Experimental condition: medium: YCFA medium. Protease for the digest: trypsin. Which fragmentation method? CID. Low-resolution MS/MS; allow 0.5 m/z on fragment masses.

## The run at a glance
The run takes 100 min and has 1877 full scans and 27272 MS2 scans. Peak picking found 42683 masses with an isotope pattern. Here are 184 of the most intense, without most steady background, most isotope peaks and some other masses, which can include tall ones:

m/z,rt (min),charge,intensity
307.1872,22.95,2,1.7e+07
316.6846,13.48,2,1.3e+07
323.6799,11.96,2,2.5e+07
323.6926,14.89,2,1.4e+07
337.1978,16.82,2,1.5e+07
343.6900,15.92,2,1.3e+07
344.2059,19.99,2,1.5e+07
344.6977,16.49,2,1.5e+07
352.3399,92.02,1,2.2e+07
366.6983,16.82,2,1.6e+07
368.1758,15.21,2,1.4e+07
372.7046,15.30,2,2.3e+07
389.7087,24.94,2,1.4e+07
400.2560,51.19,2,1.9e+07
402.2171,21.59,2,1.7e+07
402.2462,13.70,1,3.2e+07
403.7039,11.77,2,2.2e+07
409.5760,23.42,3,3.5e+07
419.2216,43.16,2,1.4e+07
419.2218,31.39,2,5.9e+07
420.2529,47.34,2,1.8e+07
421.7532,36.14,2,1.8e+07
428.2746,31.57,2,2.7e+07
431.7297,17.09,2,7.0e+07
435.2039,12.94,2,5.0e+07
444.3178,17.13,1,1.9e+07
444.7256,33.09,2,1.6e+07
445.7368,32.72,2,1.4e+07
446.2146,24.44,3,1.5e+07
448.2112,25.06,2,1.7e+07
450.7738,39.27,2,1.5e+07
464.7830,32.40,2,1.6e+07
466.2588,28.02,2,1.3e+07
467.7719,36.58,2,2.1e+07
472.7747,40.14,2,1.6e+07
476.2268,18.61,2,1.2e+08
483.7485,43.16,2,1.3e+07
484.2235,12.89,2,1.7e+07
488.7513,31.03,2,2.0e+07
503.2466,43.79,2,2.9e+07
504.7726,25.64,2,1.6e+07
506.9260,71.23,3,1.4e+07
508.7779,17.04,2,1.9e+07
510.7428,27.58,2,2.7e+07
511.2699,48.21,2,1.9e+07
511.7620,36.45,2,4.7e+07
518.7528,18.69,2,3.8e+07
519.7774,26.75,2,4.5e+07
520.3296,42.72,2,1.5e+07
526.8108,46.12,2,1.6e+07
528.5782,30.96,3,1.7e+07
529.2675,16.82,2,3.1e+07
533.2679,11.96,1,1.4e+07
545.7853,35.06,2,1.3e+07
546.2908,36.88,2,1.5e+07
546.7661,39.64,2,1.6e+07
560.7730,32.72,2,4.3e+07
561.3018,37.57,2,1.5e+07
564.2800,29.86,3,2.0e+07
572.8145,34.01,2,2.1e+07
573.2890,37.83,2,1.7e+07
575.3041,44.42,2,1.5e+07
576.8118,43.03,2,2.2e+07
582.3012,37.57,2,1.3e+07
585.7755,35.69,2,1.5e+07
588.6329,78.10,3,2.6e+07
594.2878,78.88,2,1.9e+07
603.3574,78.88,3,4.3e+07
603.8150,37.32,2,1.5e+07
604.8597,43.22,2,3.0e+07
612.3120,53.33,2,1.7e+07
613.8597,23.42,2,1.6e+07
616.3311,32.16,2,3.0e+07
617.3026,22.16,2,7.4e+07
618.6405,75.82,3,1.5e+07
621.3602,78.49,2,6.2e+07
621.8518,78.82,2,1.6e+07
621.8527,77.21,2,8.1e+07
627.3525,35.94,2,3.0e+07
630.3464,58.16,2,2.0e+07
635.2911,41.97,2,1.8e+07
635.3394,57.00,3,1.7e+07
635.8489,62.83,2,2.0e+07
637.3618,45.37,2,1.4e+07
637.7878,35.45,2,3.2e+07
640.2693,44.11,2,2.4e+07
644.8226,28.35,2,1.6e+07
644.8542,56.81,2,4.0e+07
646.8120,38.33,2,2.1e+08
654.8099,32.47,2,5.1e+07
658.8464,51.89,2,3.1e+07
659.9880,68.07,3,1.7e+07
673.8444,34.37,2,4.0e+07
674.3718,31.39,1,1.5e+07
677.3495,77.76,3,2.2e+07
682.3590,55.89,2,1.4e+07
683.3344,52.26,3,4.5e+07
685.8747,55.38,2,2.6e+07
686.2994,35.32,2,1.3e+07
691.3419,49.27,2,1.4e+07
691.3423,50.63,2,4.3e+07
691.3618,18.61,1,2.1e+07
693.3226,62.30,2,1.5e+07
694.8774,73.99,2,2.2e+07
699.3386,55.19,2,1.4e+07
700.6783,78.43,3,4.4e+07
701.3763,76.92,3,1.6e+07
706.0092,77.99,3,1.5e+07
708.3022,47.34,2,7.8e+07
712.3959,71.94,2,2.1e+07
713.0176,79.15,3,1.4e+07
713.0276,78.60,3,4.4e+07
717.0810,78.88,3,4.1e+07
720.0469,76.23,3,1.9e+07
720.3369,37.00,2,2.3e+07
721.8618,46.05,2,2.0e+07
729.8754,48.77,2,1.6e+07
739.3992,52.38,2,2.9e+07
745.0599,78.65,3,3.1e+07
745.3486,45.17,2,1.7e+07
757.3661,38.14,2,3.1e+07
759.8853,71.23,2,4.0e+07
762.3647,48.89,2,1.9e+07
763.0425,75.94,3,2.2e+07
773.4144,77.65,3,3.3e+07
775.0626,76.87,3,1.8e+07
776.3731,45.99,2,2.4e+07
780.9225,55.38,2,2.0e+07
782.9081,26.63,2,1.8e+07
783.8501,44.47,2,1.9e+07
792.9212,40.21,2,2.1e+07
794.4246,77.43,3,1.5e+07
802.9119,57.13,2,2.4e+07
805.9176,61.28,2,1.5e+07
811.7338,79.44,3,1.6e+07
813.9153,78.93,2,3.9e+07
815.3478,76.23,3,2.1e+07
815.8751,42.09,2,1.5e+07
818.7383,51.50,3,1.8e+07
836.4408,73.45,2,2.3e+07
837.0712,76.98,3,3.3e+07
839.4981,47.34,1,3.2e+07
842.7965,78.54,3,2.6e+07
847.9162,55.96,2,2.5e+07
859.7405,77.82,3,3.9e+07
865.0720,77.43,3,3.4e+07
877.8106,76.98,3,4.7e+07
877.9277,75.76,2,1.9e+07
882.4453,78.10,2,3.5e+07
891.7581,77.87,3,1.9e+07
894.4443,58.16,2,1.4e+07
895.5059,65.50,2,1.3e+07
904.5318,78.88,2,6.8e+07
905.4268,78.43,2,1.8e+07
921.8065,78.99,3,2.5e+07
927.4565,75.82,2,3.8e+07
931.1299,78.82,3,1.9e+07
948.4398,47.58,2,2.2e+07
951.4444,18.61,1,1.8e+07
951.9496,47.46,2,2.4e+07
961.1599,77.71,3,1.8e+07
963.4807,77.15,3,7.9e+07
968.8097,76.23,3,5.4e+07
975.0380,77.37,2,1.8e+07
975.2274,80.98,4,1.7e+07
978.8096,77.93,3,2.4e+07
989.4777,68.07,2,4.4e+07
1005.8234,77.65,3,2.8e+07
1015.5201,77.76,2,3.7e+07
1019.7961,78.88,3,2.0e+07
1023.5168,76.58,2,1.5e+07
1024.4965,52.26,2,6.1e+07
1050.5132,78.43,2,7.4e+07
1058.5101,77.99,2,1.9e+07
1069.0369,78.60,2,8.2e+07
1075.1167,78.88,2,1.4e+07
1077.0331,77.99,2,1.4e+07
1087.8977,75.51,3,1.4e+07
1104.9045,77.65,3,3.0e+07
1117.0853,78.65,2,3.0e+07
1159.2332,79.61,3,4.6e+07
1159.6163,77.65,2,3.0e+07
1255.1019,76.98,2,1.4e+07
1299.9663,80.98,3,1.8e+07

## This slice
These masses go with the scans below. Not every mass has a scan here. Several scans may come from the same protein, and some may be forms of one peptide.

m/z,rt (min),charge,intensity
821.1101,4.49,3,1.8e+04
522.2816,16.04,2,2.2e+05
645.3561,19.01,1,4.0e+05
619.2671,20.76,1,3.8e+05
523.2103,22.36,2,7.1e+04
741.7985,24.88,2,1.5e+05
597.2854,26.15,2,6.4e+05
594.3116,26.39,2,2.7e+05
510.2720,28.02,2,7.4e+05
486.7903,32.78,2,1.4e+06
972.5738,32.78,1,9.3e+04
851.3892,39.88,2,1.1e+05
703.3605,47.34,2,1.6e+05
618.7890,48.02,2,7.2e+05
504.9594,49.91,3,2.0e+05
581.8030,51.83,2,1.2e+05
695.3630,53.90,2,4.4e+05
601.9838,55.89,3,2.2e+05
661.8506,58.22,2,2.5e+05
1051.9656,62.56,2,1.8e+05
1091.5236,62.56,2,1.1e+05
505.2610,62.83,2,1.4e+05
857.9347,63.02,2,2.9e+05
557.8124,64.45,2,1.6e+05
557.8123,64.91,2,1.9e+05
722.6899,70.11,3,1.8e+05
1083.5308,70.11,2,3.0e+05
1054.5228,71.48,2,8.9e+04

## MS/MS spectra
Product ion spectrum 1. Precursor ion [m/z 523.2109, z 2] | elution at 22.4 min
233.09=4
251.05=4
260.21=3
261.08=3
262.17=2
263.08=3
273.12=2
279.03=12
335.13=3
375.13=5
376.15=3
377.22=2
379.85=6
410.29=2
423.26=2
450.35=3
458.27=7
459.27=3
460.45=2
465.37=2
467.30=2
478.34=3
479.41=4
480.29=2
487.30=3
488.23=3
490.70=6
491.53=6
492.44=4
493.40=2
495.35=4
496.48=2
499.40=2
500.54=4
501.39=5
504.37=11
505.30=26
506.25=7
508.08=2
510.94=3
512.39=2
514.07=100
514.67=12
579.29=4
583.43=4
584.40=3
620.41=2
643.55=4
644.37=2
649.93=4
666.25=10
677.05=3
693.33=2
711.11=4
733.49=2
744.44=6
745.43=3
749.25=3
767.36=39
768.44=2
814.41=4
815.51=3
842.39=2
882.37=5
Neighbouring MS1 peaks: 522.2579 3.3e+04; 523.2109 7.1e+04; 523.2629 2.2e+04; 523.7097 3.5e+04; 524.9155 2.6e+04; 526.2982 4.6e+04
Leading candidate: YDTSEDMGK
Reliability: high
Other possibilities: none
Ions assigned: a2 = 251.05, b2 = 279.03, y3 = 335.13, b4 = 467.30, parent-H2O 2+ = 514.07, y5 = 579.29, y6 = 666.25, b6 = 711.11, y7-H2O = 749.25, y7 = 767.36, y7 isotope = 768.44, b7 = 842.39, y8 = 882.37

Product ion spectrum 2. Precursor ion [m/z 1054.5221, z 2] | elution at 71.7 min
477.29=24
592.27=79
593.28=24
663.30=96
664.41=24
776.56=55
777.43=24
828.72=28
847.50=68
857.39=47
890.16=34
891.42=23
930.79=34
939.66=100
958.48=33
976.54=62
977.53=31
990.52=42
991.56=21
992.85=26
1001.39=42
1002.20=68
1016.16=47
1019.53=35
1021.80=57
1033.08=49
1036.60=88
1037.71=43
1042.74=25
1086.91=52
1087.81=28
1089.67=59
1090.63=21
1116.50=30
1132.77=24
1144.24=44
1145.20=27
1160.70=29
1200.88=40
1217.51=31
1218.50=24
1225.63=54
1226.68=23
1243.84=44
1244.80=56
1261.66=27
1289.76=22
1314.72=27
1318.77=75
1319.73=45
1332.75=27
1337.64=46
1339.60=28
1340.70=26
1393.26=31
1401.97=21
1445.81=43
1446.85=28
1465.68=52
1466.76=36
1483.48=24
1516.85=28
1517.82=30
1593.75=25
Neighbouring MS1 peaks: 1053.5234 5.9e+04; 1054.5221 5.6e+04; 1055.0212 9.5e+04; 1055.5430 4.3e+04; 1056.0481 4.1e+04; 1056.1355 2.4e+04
Leading candidate: TEVGQQFTQIEALAN(deam)GWSK
Reliability: fairly high
Other possibilities: none
Ions assigned: y4 = 477.29, y5 = 592.27, y5 isotope = 593.28, y6 = 663.30, y6 isotope = 664.41, y7 = 776.56, y7 isotope = 777.43, y8 = 847.50, y16 2+ = 890.16, b8 = 891.42, y17 2+ = 939.66, y9 = 976.54, y9 isotope = 977.53, b9 = 1019.53, y10 = 1089.67, y10 isotope = 1090.63, b10 = 1132.77, y11 = 1217.51, y11 isotope = 1218.50, b11 = 1261.66, b12-H2O = 1314.72, y12 = 1318.77, y12 isotope = 1319.73, b12 = 1332.75, b13 = 1445.81, b13 isotope = 1446.85, y13 = 1465.68, y13 isotope = 1466.76, b14 = 1516.85, b14 isotope = 1517.82, y14 = 1593.75

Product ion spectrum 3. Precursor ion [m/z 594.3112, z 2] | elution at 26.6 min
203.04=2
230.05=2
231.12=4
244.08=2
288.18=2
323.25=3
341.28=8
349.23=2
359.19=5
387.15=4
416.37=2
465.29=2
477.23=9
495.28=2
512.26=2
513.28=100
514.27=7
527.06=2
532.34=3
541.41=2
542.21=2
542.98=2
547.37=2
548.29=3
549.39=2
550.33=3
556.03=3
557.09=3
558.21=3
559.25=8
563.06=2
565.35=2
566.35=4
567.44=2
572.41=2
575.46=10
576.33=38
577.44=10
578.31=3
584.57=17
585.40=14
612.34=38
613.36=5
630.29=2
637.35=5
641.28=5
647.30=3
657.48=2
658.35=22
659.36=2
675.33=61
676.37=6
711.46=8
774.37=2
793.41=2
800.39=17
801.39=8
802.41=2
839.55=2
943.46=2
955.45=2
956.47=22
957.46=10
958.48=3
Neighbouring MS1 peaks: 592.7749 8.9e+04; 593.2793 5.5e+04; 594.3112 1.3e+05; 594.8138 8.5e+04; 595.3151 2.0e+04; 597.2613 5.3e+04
Leading candidate: AYNQVVPPSGR
Reliability: high
Other possibilities: none
Ions assigned: y4 = 416.37, b4 = 477.23, y5-H2O = 495.28, y5 = 513.28, y5 isotope = 514.27, a5 = 548.29, b5-H2O = 558.21, b5-NH3 = 559.25, b5 = 576.33, b5 isotope = 577.44, y6 = 612.34, y6 isotope = 613.36, a6 = 647.30, b6-NH3 = 658.35, b6-NH3 isotope = 659.36, b6 = 675.33, b6 isotope = 676.37, y7 = 711.46, y8 = 839.55, b9 = 956.47, b9 isotope = 957.46

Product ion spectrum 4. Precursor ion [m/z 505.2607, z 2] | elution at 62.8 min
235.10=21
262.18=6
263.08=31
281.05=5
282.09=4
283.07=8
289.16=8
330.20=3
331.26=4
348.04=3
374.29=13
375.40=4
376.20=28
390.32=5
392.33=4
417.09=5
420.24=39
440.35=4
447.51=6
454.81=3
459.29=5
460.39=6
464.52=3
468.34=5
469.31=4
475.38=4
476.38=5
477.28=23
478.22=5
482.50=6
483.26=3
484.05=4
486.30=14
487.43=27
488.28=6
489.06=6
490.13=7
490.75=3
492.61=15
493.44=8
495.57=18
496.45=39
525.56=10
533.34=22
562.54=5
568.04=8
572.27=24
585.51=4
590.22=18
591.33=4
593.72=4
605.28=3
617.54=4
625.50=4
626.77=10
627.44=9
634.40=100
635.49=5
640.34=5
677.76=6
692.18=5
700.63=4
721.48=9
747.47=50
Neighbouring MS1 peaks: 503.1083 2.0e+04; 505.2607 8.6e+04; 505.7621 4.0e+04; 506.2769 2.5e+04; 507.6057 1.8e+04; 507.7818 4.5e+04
Leading candidate: DFITLMNR
Reliability: fairly high
Other possibilities: none
Ions assigned: a2 = 235.10, b2 = 263.08, y2 = 289.16, y6 2+ = 374.29, b3 = 376.20, y3 = 420.24, b4-H2O = 459.29, b4 = 477.28, b4 isotope = 478.22, parent-H2O 2+ = 496.45, y4 = 533.34, b5-H2O = 572.27, b5 = 590.22, b5 isotope = 591.33, y5 = 634.40, y5 isotope = 635.49, b6 = 721.48, y6 = 747.47

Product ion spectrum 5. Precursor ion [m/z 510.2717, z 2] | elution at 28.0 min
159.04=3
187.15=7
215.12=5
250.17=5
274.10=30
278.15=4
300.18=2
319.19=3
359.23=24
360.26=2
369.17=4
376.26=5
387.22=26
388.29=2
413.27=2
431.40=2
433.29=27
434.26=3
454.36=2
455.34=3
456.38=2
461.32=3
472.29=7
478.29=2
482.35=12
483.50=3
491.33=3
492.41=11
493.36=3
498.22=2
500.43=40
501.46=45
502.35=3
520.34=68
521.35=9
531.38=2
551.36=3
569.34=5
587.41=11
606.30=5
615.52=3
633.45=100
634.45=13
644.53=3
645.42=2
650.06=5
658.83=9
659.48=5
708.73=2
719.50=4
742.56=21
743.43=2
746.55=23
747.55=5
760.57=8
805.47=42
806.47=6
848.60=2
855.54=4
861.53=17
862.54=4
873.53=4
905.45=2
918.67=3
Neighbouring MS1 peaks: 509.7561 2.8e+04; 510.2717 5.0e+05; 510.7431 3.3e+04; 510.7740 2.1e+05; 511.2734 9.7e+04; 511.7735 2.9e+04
Leading candidate: TGDILSGSAAK
Reliability: high
Other possibilities: none
Ions assigned: b2 = 159.04, b3 = 274.10, a4 or y4-NH3 = 359.23, b4-H2O = 369.17, y4 = 376.26, b4 = 387.22, b4 isotope = 388.29, y5 = 433.29, y5 isotope = 434.26, a5 = 472.29, b5-H2O = 482.35, b5-H2O isotope = 483.50, b5 = 500.43, parent-H2O 2+ = 501.46, y6 = 520.34, y6 isotope = 521.35, b6-H2O = 569.34, b6 = 587.41, y7 = 633.45, y7 isotope = 634.45, y8 = 746.55, y8 isotope = 747.55, b10-H2O = 855.54, y9 = 861.53, y9 isotope = 862.54, b10 = 873.53

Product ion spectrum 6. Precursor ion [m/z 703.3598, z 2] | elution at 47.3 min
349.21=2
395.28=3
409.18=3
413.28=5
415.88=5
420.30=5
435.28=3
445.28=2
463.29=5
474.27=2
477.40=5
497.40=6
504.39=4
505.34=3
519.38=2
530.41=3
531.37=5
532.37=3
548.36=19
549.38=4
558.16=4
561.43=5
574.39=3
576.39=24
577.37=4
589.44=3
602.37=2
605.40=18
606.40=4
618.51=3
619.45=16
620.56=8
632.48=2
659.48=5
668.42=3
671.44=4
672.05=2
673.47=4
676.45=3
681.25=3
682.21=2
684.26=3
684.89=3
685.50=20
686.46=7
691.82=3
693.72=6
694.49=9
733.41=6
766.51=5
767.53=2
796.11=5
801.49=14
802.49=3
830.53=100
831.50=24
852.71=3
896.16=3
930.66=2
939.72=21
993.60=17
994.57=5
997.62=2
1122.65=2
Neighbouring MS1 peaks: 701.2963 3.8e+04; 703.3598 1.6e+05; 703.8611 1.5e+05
Leading candidate: LGLEYPGAPVSM(ox)R
Reliability: high
Other possibilities: none
Ions assigned: b4-H2O = 395.28, y3 = 409.18, b4 = 413.28, a5 = 548.36, b5 = 576.39, b5 isotope = 577.37, y5 = 605.40, y5 isotope = 606.40, y6-NH3 = 659.48, b6 = 673.47, y6 = 676.45, parent-H2O 2+ = 694.49, y7 = 733.41, b8 = 801.49, b8 isotope = 802.49, y8 = 830.53, y8 isotope = 831.50, y9 = 993.60, y9 isotope = 994.57, b10 = 997.62, y10 = 1122.65

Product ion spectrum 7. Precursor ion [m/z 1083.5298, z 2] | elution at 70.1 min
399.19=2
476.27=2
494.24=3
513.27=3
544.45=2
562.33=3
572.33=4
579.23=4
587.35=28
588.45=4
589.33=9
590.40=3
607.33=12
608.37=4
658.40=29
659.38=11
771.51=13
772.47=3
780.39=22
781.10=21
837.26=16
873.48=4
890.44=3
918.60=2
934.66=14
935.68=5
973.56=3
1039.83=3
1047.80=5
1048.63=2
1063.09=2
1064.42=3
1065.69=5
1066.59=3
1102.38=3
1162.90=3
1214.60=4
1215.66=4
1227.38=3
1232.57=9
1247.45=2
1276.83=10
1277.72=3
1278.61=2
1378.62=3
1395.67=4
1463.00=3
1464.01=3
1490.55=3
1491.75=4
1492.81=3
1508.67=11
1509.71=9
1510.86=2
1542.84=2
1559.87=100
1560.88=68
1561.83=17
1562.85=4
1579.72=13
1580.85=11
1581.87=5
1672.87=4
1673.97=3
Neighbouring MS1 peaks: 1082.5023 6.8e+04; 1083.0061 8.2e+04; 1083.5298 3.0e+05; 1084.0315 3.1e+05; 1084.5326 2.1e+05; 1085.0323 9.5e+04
Leading candidate: SENYLPGENDIYIAPAMIR
Reliability: high
Other possibilities: none
Ions assigned: b4-H2O = 476.27, b4 = 494.24, a5 = 579.23, y5 = 587.35, y5 isotope = 588.45, b5-H2O = 589.33, b5 = 607.33, b5 isotope = 608.37, y6 = 658.40, y6 isotope = 659.38, y7 = 771.51, y7 isotope = 772.47, y14 2+ = 780.39, y15 2+ = 837.26, b8-NH3 = 873.48, b8 = 890.44, y16 2+ = 918.60, y8 = 934.66, y8 isotope = 935.68, y9 = 1047.80, y9 isotope = 1048.63, b11-H2O = 1214.60, b11 = 1232.57, y11 = 1276.83, y11 isotope = 1277.72, b12-NH3 = 1378.62, b12 = 1395.67, b13-NH3 = 1491.75, b13-NH3 isotope = 1492.81, b13 = 1508.67, b13 isotope = 1509.71, y14-NH3 = 1542.84, y14 = 1559.87, y14 isotope = 1560.88, b14 = 1579.72, b14 isotope = 1580.85, y15 = 1672.87, y15 isotope = 1673.97

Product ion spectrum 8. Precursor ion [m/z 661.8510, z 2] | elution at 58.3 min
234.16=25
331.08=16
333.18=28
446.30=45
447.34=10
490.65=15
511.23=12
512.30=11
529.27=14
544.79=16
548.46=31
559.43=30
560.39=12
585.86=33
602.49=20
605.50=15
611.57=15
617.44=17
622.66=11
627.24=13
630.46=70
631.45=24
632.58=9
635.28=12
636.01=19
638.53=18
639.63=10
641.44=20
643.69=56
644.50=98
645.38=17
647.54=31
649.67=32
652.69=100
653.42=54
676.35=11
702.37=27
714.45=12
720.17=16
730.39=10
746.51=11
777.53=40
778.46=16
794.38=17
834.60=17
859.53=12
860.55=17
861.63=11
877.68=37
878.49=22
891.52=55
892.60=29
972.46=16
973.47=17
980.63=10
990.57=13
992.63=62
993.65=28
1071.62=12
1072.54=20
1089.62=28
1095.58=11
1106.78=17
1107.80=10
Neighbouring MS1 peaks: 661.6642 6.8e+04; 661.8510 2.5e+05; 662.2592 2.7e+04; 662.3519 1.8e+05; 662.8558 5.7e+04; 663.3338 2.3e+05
Leading candidate: SENTNFAILVSK
Reliability: high
Other possibilities: none
Ions assigned: y2 = 234.16, b3 = 331.08, y3 = 333.18, y4 = 446.30, y4 isotope = 447.34, b5-NH3 = 529.27, y5 = 559.43, y5 isotope = 560.39, y6 = 630.46, y6 isotope = 631.45, parent-H2O 2+ = 652.69, b6-NH3 = 676.35, y7 = 777.53, y7 isotope = 778.46, b8-H2O = 859.53, y8 = 891.52, y8 isotope = 892.60, b9-H2O = 972.46, b9-NH3 = 973.47, b9 = 990.57, y9 = 992.63, y9 isotope = 993.65, b10-H2O = 1071.62, b10-NH3 = 1072.54, b10 = 1089.62, y10 = 1106.78, y10 isotope = 1107.80

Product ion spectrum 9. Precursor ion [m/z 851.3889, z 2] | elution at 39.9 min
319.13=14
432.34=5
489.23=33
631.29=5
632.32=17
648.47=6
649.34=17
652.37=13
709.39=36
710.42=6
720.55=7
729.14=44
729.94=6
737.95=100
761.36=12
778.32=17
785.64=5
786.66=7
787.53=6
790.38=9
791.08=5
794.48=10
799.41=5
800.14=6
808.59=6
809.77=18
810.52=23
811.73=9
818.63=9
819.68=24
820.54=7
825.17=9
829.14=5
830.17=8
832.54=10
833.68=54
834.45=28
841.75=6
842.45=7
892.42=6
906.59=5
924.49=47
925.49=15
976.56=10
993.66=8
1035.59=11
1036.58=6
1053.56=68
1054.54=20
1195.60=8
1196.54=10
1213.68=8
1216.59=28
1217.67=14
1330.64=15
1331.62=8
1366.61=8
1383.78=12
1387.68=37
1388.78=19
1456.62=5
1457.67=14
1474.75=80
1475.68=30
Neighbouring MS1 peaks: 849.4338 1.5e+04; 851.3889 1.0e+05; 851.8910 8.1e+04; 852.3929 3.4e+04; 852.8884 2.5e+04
Leading candidate: NISGNYENTGYGLGDK
Reliability: high
Other possibilities: none
Ions assigned: y3 = 319.13, y4 = 432.34, y5 = 489.23, b6-H2O = 631.29, b6-NH3 = 632.32, b6 = 649.34, y6 = 652.37, y7 = 709.39, y7 isotope = 710.42, y14 2+ = 737.95, b7-NH3 = 761.36, b7 = 778.32, y15 2+ = 794.48, y8 = 810.52, parent-H2O 2+ = 842.45, b8 = 892.42, y9-H2O = 906.59, y9 = 924.49, y9 isotope = 925.49, b9 = 993.66, y10-H2O = 1035.59, y10 = 1053.56, y10 isotope = 1054.54, b11-H2O = 1195.60, b11-NH3 = 1196.54, b11 = 1213.68, y11 = 1216.59, y11 isotope = 1217.67, y12 = 1330.64, y12 isotope = 1331.62, b13-NH3 = 1366.61, b13 = 1383.78, y13 = 1387.68, y13 isotope = 1388.78, y14-H2O = 1456.62, y14-NH3 = 1457.67, y14 = 1474.75, y14 isotope = 1475.68

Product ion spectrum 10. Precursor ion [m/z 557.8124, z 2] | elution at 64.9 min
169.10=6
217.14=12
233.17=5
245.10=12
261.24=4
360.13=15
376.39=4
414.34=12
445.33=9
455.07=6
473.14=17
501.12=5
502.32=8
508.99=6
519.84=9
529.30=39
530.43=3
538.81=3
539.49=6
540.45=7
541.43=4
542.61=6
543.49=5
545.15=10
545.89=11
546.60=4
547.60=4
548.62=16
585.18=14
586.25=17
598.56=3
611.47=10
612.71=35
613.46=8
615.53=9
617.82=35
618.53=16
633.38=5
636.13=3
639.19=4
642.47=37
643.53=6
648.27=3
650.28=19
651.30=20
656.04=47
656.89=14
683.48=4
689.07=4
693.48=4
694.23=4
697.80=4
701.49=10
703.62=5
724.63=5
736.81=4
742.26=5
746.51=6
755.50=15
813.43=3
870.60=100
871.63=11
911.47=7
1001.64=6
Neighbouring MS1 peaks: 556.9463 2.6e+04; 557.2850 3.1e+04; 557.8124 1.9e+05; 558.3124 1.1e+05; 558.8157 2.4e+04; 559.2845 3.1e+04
Leading candidate: IMDLIDPIGK
Reliability: high
Other possibilities: none
Ions assigned: a2 = 217.14, b2 = 245.10, b3 = 360.13, y4 = 414.34, a4 = 445.33, b4 = 473.14, y5 = 529.30, y5 isotope = 530.43, parent-H2O 2+ = 548.62, b5 = 586.25, y6 = 642.47, y6 isotope = 643.53, b6-H2O = 683.48, b6 = 701.49, y7 = 755.50, y8 = 870.60, y8 isotope = 871.63, b8 = 911.47, y9 = 1001.64

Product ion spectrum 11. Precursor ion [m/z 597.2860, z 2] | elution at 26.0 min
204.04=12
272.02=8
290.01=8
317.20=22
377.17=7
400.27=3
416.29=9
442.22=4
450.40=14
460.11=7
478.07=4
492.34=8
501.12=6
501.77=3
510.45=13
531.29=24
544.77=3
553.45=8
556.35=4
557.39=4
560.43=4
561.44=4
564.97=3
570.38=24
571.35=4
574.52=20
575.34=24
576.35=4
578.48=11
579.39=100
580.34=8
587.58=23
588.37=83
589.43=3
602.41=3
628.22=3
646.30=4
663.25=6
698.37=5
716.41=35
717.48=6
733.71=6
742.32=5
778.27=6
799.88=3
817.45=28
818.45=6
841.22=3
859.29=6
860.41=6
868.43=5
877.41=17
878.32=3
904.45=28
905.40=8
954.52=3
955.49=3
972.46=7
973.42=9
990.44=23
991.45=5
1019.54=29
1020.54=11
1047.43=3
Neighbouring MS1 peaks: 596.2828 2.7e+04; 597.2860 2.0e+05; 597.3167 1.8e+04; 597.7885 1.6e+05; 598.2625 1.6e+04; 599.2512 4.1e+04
Leading candidate: SSDSTNADVLGK
Reliability: high
Other possibilities: none
Ions assigned: y2 = 204.04, b3-H2O = 272.02, b3 = 290.01, y3 = 317.20, b4 = 377.17, y4 = 416.29, b5-H2O = 460.11, b5 = 478.07, y10 2+ = 510.45, y5 = 531.29, parent-H2O 2+ = 588.37, y6 = 602.41, b7-NH3 = 646.30, b7 = 663.25, y7-H2O = 698.37, y7 = 716.41, y7 isotope = 717.48, b8 = 778.27, y8 = 817.45, y8 isotope = 818.45, b9-H2O = 859.29, b9-NH3 = 860.41, b9 = 877.41, b9 isotope = 878.32, y9 = 904.45, y9 isotope = 905.40, b10-H2O = 972.46, b10-NH3 = 973.42, b10 = 990.44, b10 isotope = 991.45, y10 = 1019.54, y10 isotope = 1020.54, b11 = 1047.43

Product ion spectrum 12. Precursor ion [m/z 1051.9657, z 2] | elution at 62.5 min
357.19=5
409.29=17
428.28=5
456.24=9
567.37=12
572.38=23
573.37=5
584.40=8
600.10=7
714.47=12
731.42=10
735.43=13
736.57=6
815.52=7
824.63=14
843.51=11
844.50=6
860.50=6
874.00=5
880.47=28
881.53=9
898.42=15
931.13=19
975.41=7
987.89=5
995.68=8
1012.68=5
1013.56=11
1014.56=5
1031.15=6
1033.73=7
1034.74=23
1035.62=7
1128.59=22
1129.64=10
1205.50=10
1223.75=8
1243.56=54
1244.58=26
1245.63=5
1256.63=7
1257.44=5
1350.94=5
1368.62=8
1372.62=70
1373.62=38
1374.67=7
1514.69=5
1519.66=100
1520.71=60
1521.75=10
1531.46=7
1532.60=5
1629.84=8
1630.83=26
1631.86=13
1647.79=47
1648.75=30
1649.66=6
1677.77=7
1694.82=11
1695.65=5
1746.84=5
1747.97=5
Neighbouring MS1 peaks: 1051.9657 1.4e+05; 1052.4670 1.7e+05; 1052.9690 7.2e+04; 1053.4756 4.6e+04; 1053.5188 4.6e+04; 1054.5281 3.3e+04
Leading candidate: IENVQFEDDDYYYYVK
Reliability: high
Other possibilities: none
Ions assigned: b3 = 357.19, y3 = 409.29, a4 = 428.28, b4 = 456.24, b5-NH3 = 567.37, y4 = 572.38, y4 isotope = 573.37, b5 = 584.40, b6-NH3 = 714.47, b6 = 731.42, y5 = 735.43, y5 isotope = 736.57, y12-H2O 2+ = 815.52, y12 2+ = 824.63, b7-NH3 = 843.51, b7-NH3 isotope = 844.50, b7 = 860.50, y13 2+ = 874.00, y6-H2O = 880.47, y6-H2O isotope = 881.53, y6 = 898.42, y14 2+ = 931.13, b8 = 975.41, y7 = 1013.56, y7 isotope = 1014.56, y8 = 1128.59, y8 isotope = 1129.64, b10 = 1205.50, y9 = 1243.56, y9 isotope = 1244.58, b11 = 1368.62, y10 = 1372.62, y10 isotope = 1373.62, b12-NH3 = 1514.69, y11 = 1519.66, y11 isotope = 1520.71, y12-H2O = 1629.84, y12 = 1647.79, y12 isotope = 1648.75, b13-NH3 = 1677.77, b13 = 1694.82, b13 isotope = 1695.65, y13 = 1746.84, y13 isotope = 1747.97

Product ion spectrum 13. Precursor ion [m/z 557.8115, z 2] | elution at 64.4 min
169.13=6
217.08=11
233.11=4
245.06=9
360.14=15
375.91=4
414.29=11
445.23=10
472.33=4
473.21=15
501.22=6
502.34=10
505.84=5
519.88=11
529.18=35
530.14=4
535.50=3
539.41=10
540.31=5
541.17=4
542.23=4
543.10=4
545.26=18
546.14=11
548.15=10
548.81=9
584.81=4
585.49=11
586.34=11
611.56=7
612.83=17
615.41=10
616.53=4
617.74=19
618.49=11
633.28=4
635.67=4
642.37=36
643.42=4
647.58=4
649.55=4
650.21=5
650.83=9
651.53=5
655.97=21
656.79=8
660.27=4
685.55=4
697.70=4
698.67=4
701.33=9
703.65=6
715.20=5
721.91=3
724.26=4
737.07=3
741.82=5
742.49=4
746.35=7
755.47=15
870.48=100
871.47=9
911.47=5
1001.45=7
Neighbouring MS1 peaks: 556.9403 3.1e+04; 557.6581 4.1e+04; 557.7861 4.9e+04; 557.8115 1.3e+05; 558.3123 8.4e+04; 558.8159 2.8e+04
Same precursor as scan 10. The peaks in common include that scan's b6, b8, y4, y5, y6, y7, y8 and y9.
Leading candidate: IMDLIDPIGK
Reliability: high
Other possibilities: none
Ions assigned: a2 = 217.08, b2 = 245.06, b3 = 360.14, y4 = 414.29, a4 = 445.23, b4 = 473.21, y9 2+ = 501.22, y5 = 529.18, y5 isotope = 530.14, parent-H2O 2+ = 548.81, b5 = 586.34, y6 = 642.37, y6 isotope = 643.42, b6 = 701.33, y7 = 755.47, y8 = 870.48, y8 isotope = 871.47, b8 = 911.47, y9 = 1001.45

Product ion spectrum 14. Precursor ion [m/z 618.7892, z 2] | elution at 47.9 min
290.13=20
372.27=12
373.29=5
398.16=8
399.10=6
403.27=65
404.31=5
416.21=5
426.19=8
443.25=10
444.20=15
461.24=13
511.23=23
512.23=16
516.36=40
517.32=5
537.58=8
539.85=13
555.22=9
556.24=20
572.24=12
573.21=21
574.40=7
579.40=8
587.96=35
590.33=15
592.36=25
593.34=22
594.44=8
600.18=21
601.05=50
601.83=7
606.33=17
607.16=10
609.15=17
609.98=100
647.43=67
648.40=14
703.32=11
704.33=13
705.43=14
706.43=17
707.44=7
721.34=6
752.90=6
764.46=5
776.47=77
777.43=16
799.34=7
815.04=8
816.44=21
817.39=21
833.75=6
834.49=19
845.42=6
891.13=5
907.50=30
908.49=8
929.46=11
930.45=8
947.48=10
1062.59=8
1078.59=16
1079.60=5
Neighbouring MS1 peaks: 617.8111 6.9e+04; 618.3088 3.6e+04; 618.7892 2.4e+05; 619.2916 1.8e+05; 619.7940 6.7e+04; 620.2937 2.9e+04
Leading candidate: GTGNMEMILDR
Reliability: high
Other possibilities: none
Ions assigned: y2 = 290.13, y3 = 403.27, y3 isotope = 404.31, b5-H2O = 443.25, b5-NH3 = 444.20, b5 = 461.24, y4 = 516.36, y4 isotope = 517.32, y9 2+ = 539.85, b6-H2O = 572.24, b6-NH3 = 573.21, b6-NH3 isotope = 574.40, b6 = 590.33, parent-H2O 2+ = 609.98, y5 = 647.43, y5 isotope = 648.40, b7-H2O = 703.32, b7-NH3 = 704.33, b7 = 721.34, y6 = 776.47, y6 isotope = 777.43, b8-H2O = 816.44, b8 = 834.49, y7 = 907.50, y7 isotope = 908.49, b9-H2O = 929.46, b9 = 947.48, b10 = 1062.59, y9 = 1078.59, y9 isotope = 1079.60

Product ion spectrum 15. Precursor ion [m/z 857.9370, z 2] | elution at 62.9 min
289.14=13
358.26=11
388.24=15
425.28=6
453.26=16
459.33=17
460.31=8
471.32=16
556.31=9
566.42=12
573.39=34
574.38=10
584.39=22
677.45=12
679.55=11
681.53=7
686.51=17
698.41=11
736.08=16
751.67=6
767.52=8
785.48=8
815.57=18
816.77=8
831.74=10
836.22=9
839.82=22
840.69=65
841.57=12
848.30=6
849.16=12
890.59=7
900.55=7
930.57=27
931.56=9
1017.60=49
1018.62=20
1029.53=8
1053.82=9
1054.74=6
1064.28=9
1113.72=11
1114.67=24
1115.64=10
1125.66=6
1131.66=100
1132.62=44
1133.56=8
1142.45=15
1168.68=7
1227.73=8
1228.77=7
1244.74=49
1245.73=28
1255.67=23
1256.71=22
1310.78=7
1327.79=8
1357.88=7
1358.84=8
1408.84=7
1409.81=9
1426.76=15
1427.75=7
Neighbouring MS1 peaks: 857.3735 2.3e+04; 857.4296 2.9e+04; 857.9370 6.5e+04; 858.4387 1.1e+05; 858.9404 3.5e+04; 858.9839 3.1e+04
Leading candidate: EDLLLNSDELNAVNR
Reliability: high
Other possibilities: none
Ions assigned: y2 = 289.14, b3 = 358.26, y3 = 388.24, b4-H2O = 453.26, y4 = 459.33, b4 = 471.32, y5-NH3 or a5 = 556.31, b5-H2O = 566.42, y5 = 573.39, y5 isotope = 574.38, b5 = 584.39, y12 2+ = 679.55, b6-NH3 = 681.53, y6 = 686.51, b6 = 698.41, y13 2+ = 736.08, b7-H2O = 767.52, b7 = 785.48, y7 = 815.57, y7 isotope = 816.77, parent-H2O 2+ = 849.16, b8 = 900.55, y8 = 930.57, y8 isotope = 931.56, y9 = 1017.60, y9 isotope = 1018.62, b9 = 1029.53, a10 or y10-NH3 = 1114.67, b10-NH3 = 1125.66, y10 = 1131.66, y10 isotope = 1132.62, y11 = 1244.74, y11 isotope = 1245.73, b11 = 1256.71, b12-NH3 = 1310.78, b12 = 1327.79, y12 = 1357.88, b13-H2O = 1408.84, b13-NH3 = 1409.81, b13 = 1426.76, b13 isotope = 1427.75

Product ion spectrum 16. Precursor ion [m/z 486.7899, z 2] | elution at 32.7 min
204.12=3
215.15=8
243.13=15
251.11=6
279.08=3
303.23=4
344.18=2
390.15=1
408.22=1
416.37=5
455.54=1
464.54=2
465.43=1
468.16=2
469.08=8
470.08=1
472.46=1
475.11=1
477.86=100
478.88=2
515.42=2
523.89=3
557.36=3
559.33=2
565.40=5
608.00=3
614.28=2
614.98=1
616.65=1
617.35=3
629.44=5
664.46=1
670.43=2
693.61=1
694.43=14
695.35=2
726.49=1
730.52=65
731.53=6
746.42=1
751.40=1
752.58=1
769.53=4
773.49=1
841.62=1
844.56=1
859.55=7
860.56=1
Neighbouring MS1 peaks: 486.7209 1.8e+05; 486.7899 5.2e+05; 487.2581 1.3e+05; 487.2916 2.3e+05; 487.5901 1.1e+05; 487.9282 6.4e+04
Leading candidate: IETNVVIGK
Reliability: high
Other possibilities: none
Ions assigned: y2 = 204.12, a2 = 215.15, b2 = 243.13, y4 = 416.37, parent-H2O 2+ = 477.86, b5 = 557.36, y6 = 629.44, y7 = 730.52, y7 isotope = 731.53, b7 = 769.53, y8 = 859.55, y8 isotope = 860.56

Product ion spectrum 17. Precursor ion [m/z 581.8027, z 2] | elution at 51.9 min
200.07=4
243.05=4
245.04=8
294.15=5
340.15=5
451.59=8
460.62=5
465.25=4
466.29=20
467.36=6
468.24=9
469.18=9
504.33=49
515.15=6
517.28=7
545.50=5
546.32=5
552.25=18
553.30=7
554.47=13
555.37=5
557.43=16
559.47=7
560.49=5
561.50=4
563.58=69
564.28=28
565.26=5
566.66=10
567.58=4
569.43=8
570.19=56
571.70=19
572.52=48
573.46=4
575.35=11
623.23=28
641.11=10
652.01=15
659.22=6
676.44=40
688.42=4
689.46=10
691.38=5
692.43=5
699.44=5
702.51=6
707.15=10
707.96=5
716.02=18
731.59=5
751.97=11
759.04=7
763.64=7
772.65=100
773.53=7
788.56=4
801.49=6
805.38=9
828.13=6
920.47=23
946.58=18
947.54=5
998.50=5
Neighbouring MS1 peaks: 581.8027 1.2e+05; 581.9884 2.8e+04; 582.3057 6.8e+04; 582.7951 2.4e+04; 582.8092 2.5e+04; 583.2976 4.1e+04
Leading candidate: EIDETAPLFK
Reliability: high
Other possibilities: none
Ions assigned: b2 = 243.05, y2 = 294.15, b3-H2O = 340.15, y4 = 504.33, b5-H2O = 570.19, parent-H2O 2+ = 572.52, y5 = 575.35, b6 = 659.22, y6 = 676.44, y7 = 805.38, y8 = 920.47, b9-H2O = 998.50

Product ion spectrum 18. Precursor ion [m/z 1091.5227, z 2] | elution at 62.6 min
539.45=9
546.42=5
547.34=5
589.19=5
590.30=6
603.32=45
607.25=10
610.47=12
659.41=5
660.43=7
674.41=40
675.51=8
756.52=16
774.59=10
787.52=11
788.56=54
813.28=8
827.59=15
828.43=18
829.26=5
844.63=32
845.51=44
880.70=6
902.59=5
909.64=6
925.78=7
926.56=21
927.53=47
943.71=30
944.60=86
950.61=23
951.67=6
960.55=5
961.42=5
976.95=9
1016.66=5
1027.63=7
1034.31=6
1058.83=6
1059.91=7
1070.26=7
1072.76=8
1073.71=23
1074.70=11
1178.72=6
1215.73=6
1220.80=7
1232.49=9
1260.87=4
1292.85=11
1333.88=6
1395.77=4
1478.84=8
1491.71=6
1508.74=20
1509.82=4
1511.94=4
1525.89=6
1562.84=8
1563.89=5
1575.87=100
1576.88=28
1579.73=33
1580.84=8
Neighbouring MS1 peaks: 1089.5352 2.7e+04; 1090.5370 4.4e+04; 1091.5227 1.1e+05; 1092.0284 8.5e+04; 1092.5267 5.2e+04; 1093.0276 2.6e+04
Relative to scan 7, the neutral mass is about 15.99 Da heavier. The peaks in common include that scan's b5, b11, b12, b13 and b14. Shifted by that mass: scan 7's y5 to 603.32, y6 to 674.41, y7 to 787.52, y8 to 950.61, y11 to 1292.85.
Leading candidate: SENYLPGENDIYIAPAM(ox)IR
Reliability: high
Other possibilities: none
Ions assigned: b5-NH3 = 590.30, y5 = 603.32, b5 = 607.25, y6 = 674.41, y6 isotope = 675.51, y7 = 787.52, y14 2+ = 788.56, y16 2+ = 926.56, y8 = 950.61, y8 isotope = 951.67, y10 = 1178.72, b11 = 1232.49, y11 = 1292.85, b12 = 1395.77, y13 = 1478.84, b13-NH3 = 1491.71, b13 = 1508.74, b13 isotope = 1509.82, b14-NH3 = 1562.84, b14-NH3 isotope = 1563.89, y14 = 1575.87, y14 isotope = 1576.88, b14 = 1579.73, b14 isotope = 1580.84

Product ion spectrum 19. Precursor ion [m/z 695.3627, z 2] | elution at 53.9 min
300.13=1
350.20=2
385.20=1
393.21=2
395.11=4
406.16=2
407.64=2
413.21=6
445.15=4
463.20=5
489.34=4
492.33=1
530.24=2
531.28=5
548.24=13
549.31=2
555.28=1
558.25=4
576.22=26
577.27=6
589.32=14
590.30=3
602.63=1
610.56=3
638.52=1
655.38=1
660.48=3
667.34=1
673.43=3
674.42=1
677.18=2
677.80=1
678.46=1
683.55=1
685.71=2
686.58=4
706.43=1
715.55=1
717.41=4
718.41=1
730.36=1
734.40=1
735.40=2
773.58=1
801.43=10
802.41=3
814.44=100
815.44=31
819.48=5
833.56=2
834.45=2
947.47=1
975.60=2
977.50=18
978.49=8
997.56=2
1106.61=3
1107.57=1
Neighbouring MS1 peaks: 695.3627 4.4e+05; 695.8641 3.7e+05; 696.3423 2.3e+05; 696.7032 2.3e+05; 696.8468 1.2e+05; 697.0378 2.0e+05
Relative to scan 6, the neutral mass is about 15.99 Da lighter. Shared peaks include that scan's b4, b5, b6 and b8. Shifted by that mass: scan 6's y5 to 589.32, y6 to 660.48, y7 to 717.41, y8 to 814.44, y9 to 977.50.
Leading candidate: LGLEYPGAPVSMR
Reliability: high
Other possibilities: none
Ions assigned: b4-H2O = 395.11, y8 2+ = 407.64, b4 = 413.21, y9 2+ = 489.34, a5 = 548.24, b5-H2O = 558.25, b5 = 576.22, b5 isotope = 577.27, y5 = 589.32, y5 isotope = 590.30, y11 2+ = 610.56, y6 = 660.48, b6 = 673.43, b6 isotope = 674.42, parent-H2O 2+ = 686.58, y7 = 717.41, y7 isotope = 718.41, b8 = 801.43, b8 isotope = 802.41, y8 = 814.44, y8 isotope = 815.44, y9 = 977.50, y9 isotope = 978.49, y10 = 1106.61, y10 isotope = 1107.57

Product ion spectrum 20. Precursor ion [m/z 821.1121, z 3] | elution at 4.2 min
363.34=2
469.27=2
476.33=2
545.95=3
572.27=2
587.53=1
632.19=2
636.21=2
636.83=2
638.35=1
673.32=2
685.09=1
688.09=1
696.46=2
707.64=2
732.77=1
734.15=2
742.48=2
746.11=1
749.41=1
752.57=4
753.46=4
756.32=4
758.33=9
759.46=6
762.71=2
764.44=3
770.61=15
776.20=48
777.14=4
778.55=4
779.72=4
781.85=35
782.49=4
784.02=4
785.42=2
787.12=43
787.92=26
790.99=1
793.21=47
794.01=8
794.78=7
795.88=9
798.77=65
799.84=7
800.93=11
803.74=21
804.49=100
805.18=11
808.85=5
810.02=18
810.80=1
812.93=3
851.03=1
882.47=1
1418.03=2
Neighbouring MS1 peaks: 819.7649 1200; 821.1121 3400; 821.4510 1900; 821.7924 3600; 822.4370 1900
Leading candidate: no confident match

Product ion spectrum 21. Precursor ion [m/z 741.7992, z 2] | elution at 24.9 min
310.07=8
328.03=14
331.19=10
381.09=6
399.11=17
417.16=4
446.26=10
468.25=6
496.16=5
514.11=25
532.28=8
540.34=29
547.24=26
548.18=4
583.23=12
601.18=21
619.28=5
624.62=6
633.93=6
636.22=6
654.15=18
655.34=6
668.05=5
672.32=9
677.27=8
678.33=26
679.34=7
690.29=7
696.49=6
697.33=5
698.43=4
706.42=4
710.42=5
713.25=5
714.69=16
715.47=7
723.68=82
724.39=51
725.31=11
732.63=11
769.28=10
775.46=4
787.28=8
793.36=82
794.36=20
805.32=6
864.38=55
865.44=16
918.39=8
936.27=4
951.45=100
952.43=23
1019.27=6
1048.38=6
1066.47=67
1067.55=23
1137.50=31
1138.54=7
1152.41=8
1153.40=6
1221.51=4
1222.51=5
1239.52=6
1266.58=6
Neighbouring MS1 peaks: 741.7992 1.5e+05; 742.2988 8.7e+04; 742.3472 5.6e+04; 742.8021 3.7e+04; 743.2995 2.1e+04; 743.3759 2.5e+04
Leading candidate: ESEADSADMTDSPK
Reliability: high
Other possibilities: none
Ions assigned: b3-H2O = 328.03, y3 = 331.19, b4-H2O = 399.11, b4 = 417.16, y4 = 446.26, b5-H2O = 514.11, b5 = 532.28, y5 = 547.24, y5 isotope = 548.18, b6-H2O = 601.18, b6 = 619.28, y12 2+ = 633.93, b7-H2O = 672.32, y13 2+ = 677.27, y6 = 678.33, y6 isotope = 679.34, b7 = 690.29, parent-H2O 2+ = 732.63, y7-H2O = 775.46, b8-H2O = 787.28, y7 = 793.36, y7 isotope = 794.36, b8 = 805.32, y8 = 864.38, y8 isotope = 865.44, b9-H2O = 918.39, b9 = 936.27, y9 = 951.45, y9 isotope = 952.43, y10-H2O = 1048.38, y10 = 1066.47, y10 isotope = 1067.55, y11 = 1137.50, y11 isotope = 1138.54, b11 = 1152.41, b11 isotope = 1153.40, b12-H2O = 1221.51, b12 = 1239.52, y12 = 1266.58

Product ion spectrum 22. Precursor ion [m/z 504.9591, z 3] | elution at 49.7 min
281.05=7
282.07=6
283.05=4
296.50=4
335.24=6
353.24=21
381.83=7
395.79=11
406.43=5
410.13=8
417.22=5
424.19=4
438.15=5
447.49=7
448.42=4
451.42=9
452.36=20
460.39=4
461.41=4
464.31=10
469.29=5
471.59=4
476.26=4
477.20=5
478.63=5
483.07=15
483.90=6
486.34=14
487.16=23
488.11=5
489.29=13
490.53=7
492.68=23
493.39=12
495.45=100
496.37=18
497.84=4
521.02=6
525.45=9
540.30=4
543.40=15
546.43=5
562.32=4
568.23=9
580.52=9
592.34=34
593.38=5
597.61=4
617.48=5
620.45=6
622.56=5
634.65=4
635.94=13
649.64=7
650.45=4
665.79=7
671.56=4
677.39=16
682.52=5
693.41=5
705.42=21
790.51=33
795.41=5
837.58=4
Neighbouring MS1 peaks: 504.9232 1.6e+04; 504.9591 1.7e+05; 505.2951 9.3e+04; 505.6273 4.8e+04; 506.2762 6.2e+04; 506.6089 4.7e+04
Leading candidate: not identified

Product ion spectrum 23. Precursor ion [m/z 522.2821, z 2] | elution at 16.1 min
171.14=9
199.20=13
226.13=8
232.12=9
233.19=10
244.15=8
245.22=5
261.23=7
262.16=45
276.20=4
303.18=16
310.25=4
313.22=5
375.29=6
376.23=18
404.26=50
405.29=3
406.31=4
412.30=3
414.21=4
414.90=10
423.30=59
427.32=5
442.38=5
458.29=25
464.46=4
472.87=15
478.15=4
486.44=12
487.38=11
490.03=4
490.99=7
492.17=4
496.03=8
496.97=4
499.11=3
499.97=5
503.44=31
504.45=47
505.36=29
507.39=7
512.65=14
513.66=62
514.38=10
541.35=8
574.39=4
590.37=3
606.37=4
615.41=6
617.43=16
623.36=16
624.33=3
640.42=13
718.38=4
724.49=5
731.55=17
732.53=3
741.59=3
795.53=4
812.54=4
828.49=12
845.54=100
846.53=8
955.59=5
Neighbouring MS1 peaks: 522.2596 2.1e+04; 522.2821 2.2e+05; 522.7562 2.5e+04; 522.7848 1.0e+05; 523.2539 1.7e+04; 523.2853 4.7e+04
Leading candidate: VVNNNVTAGR
Reliability: high
Other possibilities: none
Ions assigned: a2 = 171.14, b2 = 199.20, y2 = 232.12, y3 = 303.18, b3 = 313.22, y4 = 404.26, y4 isotope = 405.29, y8 2+ = 423.30, b4 = 427.32, y9 2+ = 472.87, y5 = 503.44, parent-H2O 2+ = 513.66, b5 = 541.35, y6 = 617.43, b6-NH3 = 623.36, b6-NH3 isotope = 624.33, b6 = 640.42, b7-NH3 = 724.49, y7 = 731.55, y7 isotope = 732.53, b7 = 741.59, b8-NH3 = 795.53, b8 = 812.54, y8-NH3 = 828.49, y8 = 845.54, y8 isotope = 846.53

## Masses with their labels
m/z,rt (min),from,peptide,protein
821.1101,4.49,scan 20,no label,-
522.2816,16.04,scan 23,VVNNNVTAGR,Uncharacterized protein (A0A1M5Z854)
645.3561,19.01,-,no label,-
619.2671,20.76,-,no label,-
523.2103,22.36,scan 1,YDTSEDMGK,O-acetylhomoserine (Thiol)-lyase (A0A1M5YKL2)
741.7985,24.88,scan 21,ESEADSADMTDSPK,Oxygen-independent coproporphyrinogen-3 oxidase (A0A1M5YV02)
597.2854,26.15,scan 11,SSDSTNADVLGK,"Uncharacterized conserved protein YgiM, contains N-terminal SH3 domain, DUF1202 family (A0A1M5TS72)"
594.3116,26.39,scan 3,AYNQVVPPSGR,rho
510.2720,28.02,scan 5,TGDILSGSAAK,rho
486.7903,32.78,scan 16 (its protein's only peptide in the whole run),IETNVVIGK,gltA (rests on one peptide)
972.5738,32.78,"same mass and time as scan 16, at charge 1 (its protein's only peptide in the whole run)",IETNVVIGK,gltA (rests on one peptide)
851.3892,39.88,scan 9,NISGNYENTGYGLGDK,Oxygen-independent coproporphyrinogen-3 oxidase (A0A1M5YV02)
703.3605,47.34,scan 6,LGLEYPGAPVSM(ox)R,rho
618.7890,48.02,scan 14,GTGNMEMILDR,rho
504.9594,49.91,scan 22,no label,-
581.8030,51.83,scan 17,EIDETAPLFK,Oxygen-independent coproporphyrinogen-3 oxidase (A0A1M5YV02)
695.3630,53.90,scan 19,LGLEYPGAPVSMR,rho
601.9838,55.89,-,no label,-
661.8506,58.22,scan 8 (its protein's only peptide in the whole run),SENTNFAILVSK,FAD dependent oxidoreductase (G0VN67) (rests on one peptide)
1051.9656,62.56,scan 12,IENVQFEDDDYYYYVK,Uncharacterized protein (A0A1M5Z854)
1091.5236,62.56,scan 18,SENYLPGENDIYIAPAM(ox)IR,rho
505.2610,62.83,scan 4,DFITLMNR,rho
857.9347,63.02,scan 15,EDLLLNSDELNAVNR,rho
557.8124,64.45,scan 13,IMDLIDPIGK,rho
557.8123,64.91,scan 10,IMDLIDPIGK,rho
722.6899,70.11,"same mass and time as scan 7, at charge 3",SENYLPGENDIYIAPAMIR,rho
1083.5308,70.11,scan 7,SENYLPGENDIYIAPAMIR,rho
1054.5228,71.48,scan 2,TEVGQQFTQIEALAN(deam)GWSK,"Uncharacterized conserved protein YgiM, contains N-terminal SH3 domain, DUF1202 family (A0A1M5TS72)"

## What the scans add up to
- Scans 2 and 11: 2 peptides of Uncharacterized conserved protein YgiM, contains N-terminal SH3 domain, DUF1202 family (SAMN02745229_00607, A0A1M5TS72, Butyrivibrio fibrisolvens). These scans cover residues 309-339 of its 461 residues.
- Scans 3, 4, 5, 6, 7, 10, 13, 14, 15, 18 and 19: 8 peptides of Transcription termination factor Rho (rho, A0A1M5QG38, Butyrivibrio fibrisolvens). These scans cover residues 210-228, 234-244, 286-308, 414-424, 478-488, 509-523 and 552-559 of its 562 residues.
- Scans 9, 17 and 21: 3 peptides of Oxygen-independent coproporphyrinogen-3 oxidase (SAMN02745229_01755, A0A1M5YV02, Butyrivibrio fibrisolvens). These scans cover residues 80-93, 217-226 and 417-432 of its 493 residues.
- Scans 12 and 23: 2 peptides of Uncharacterized protein (SAMN02745229_02050, A0A1M5Z854, Butyrivibrio fibrisolvens). These scans cover residues 278-293 and 368-377 of its 394 residues.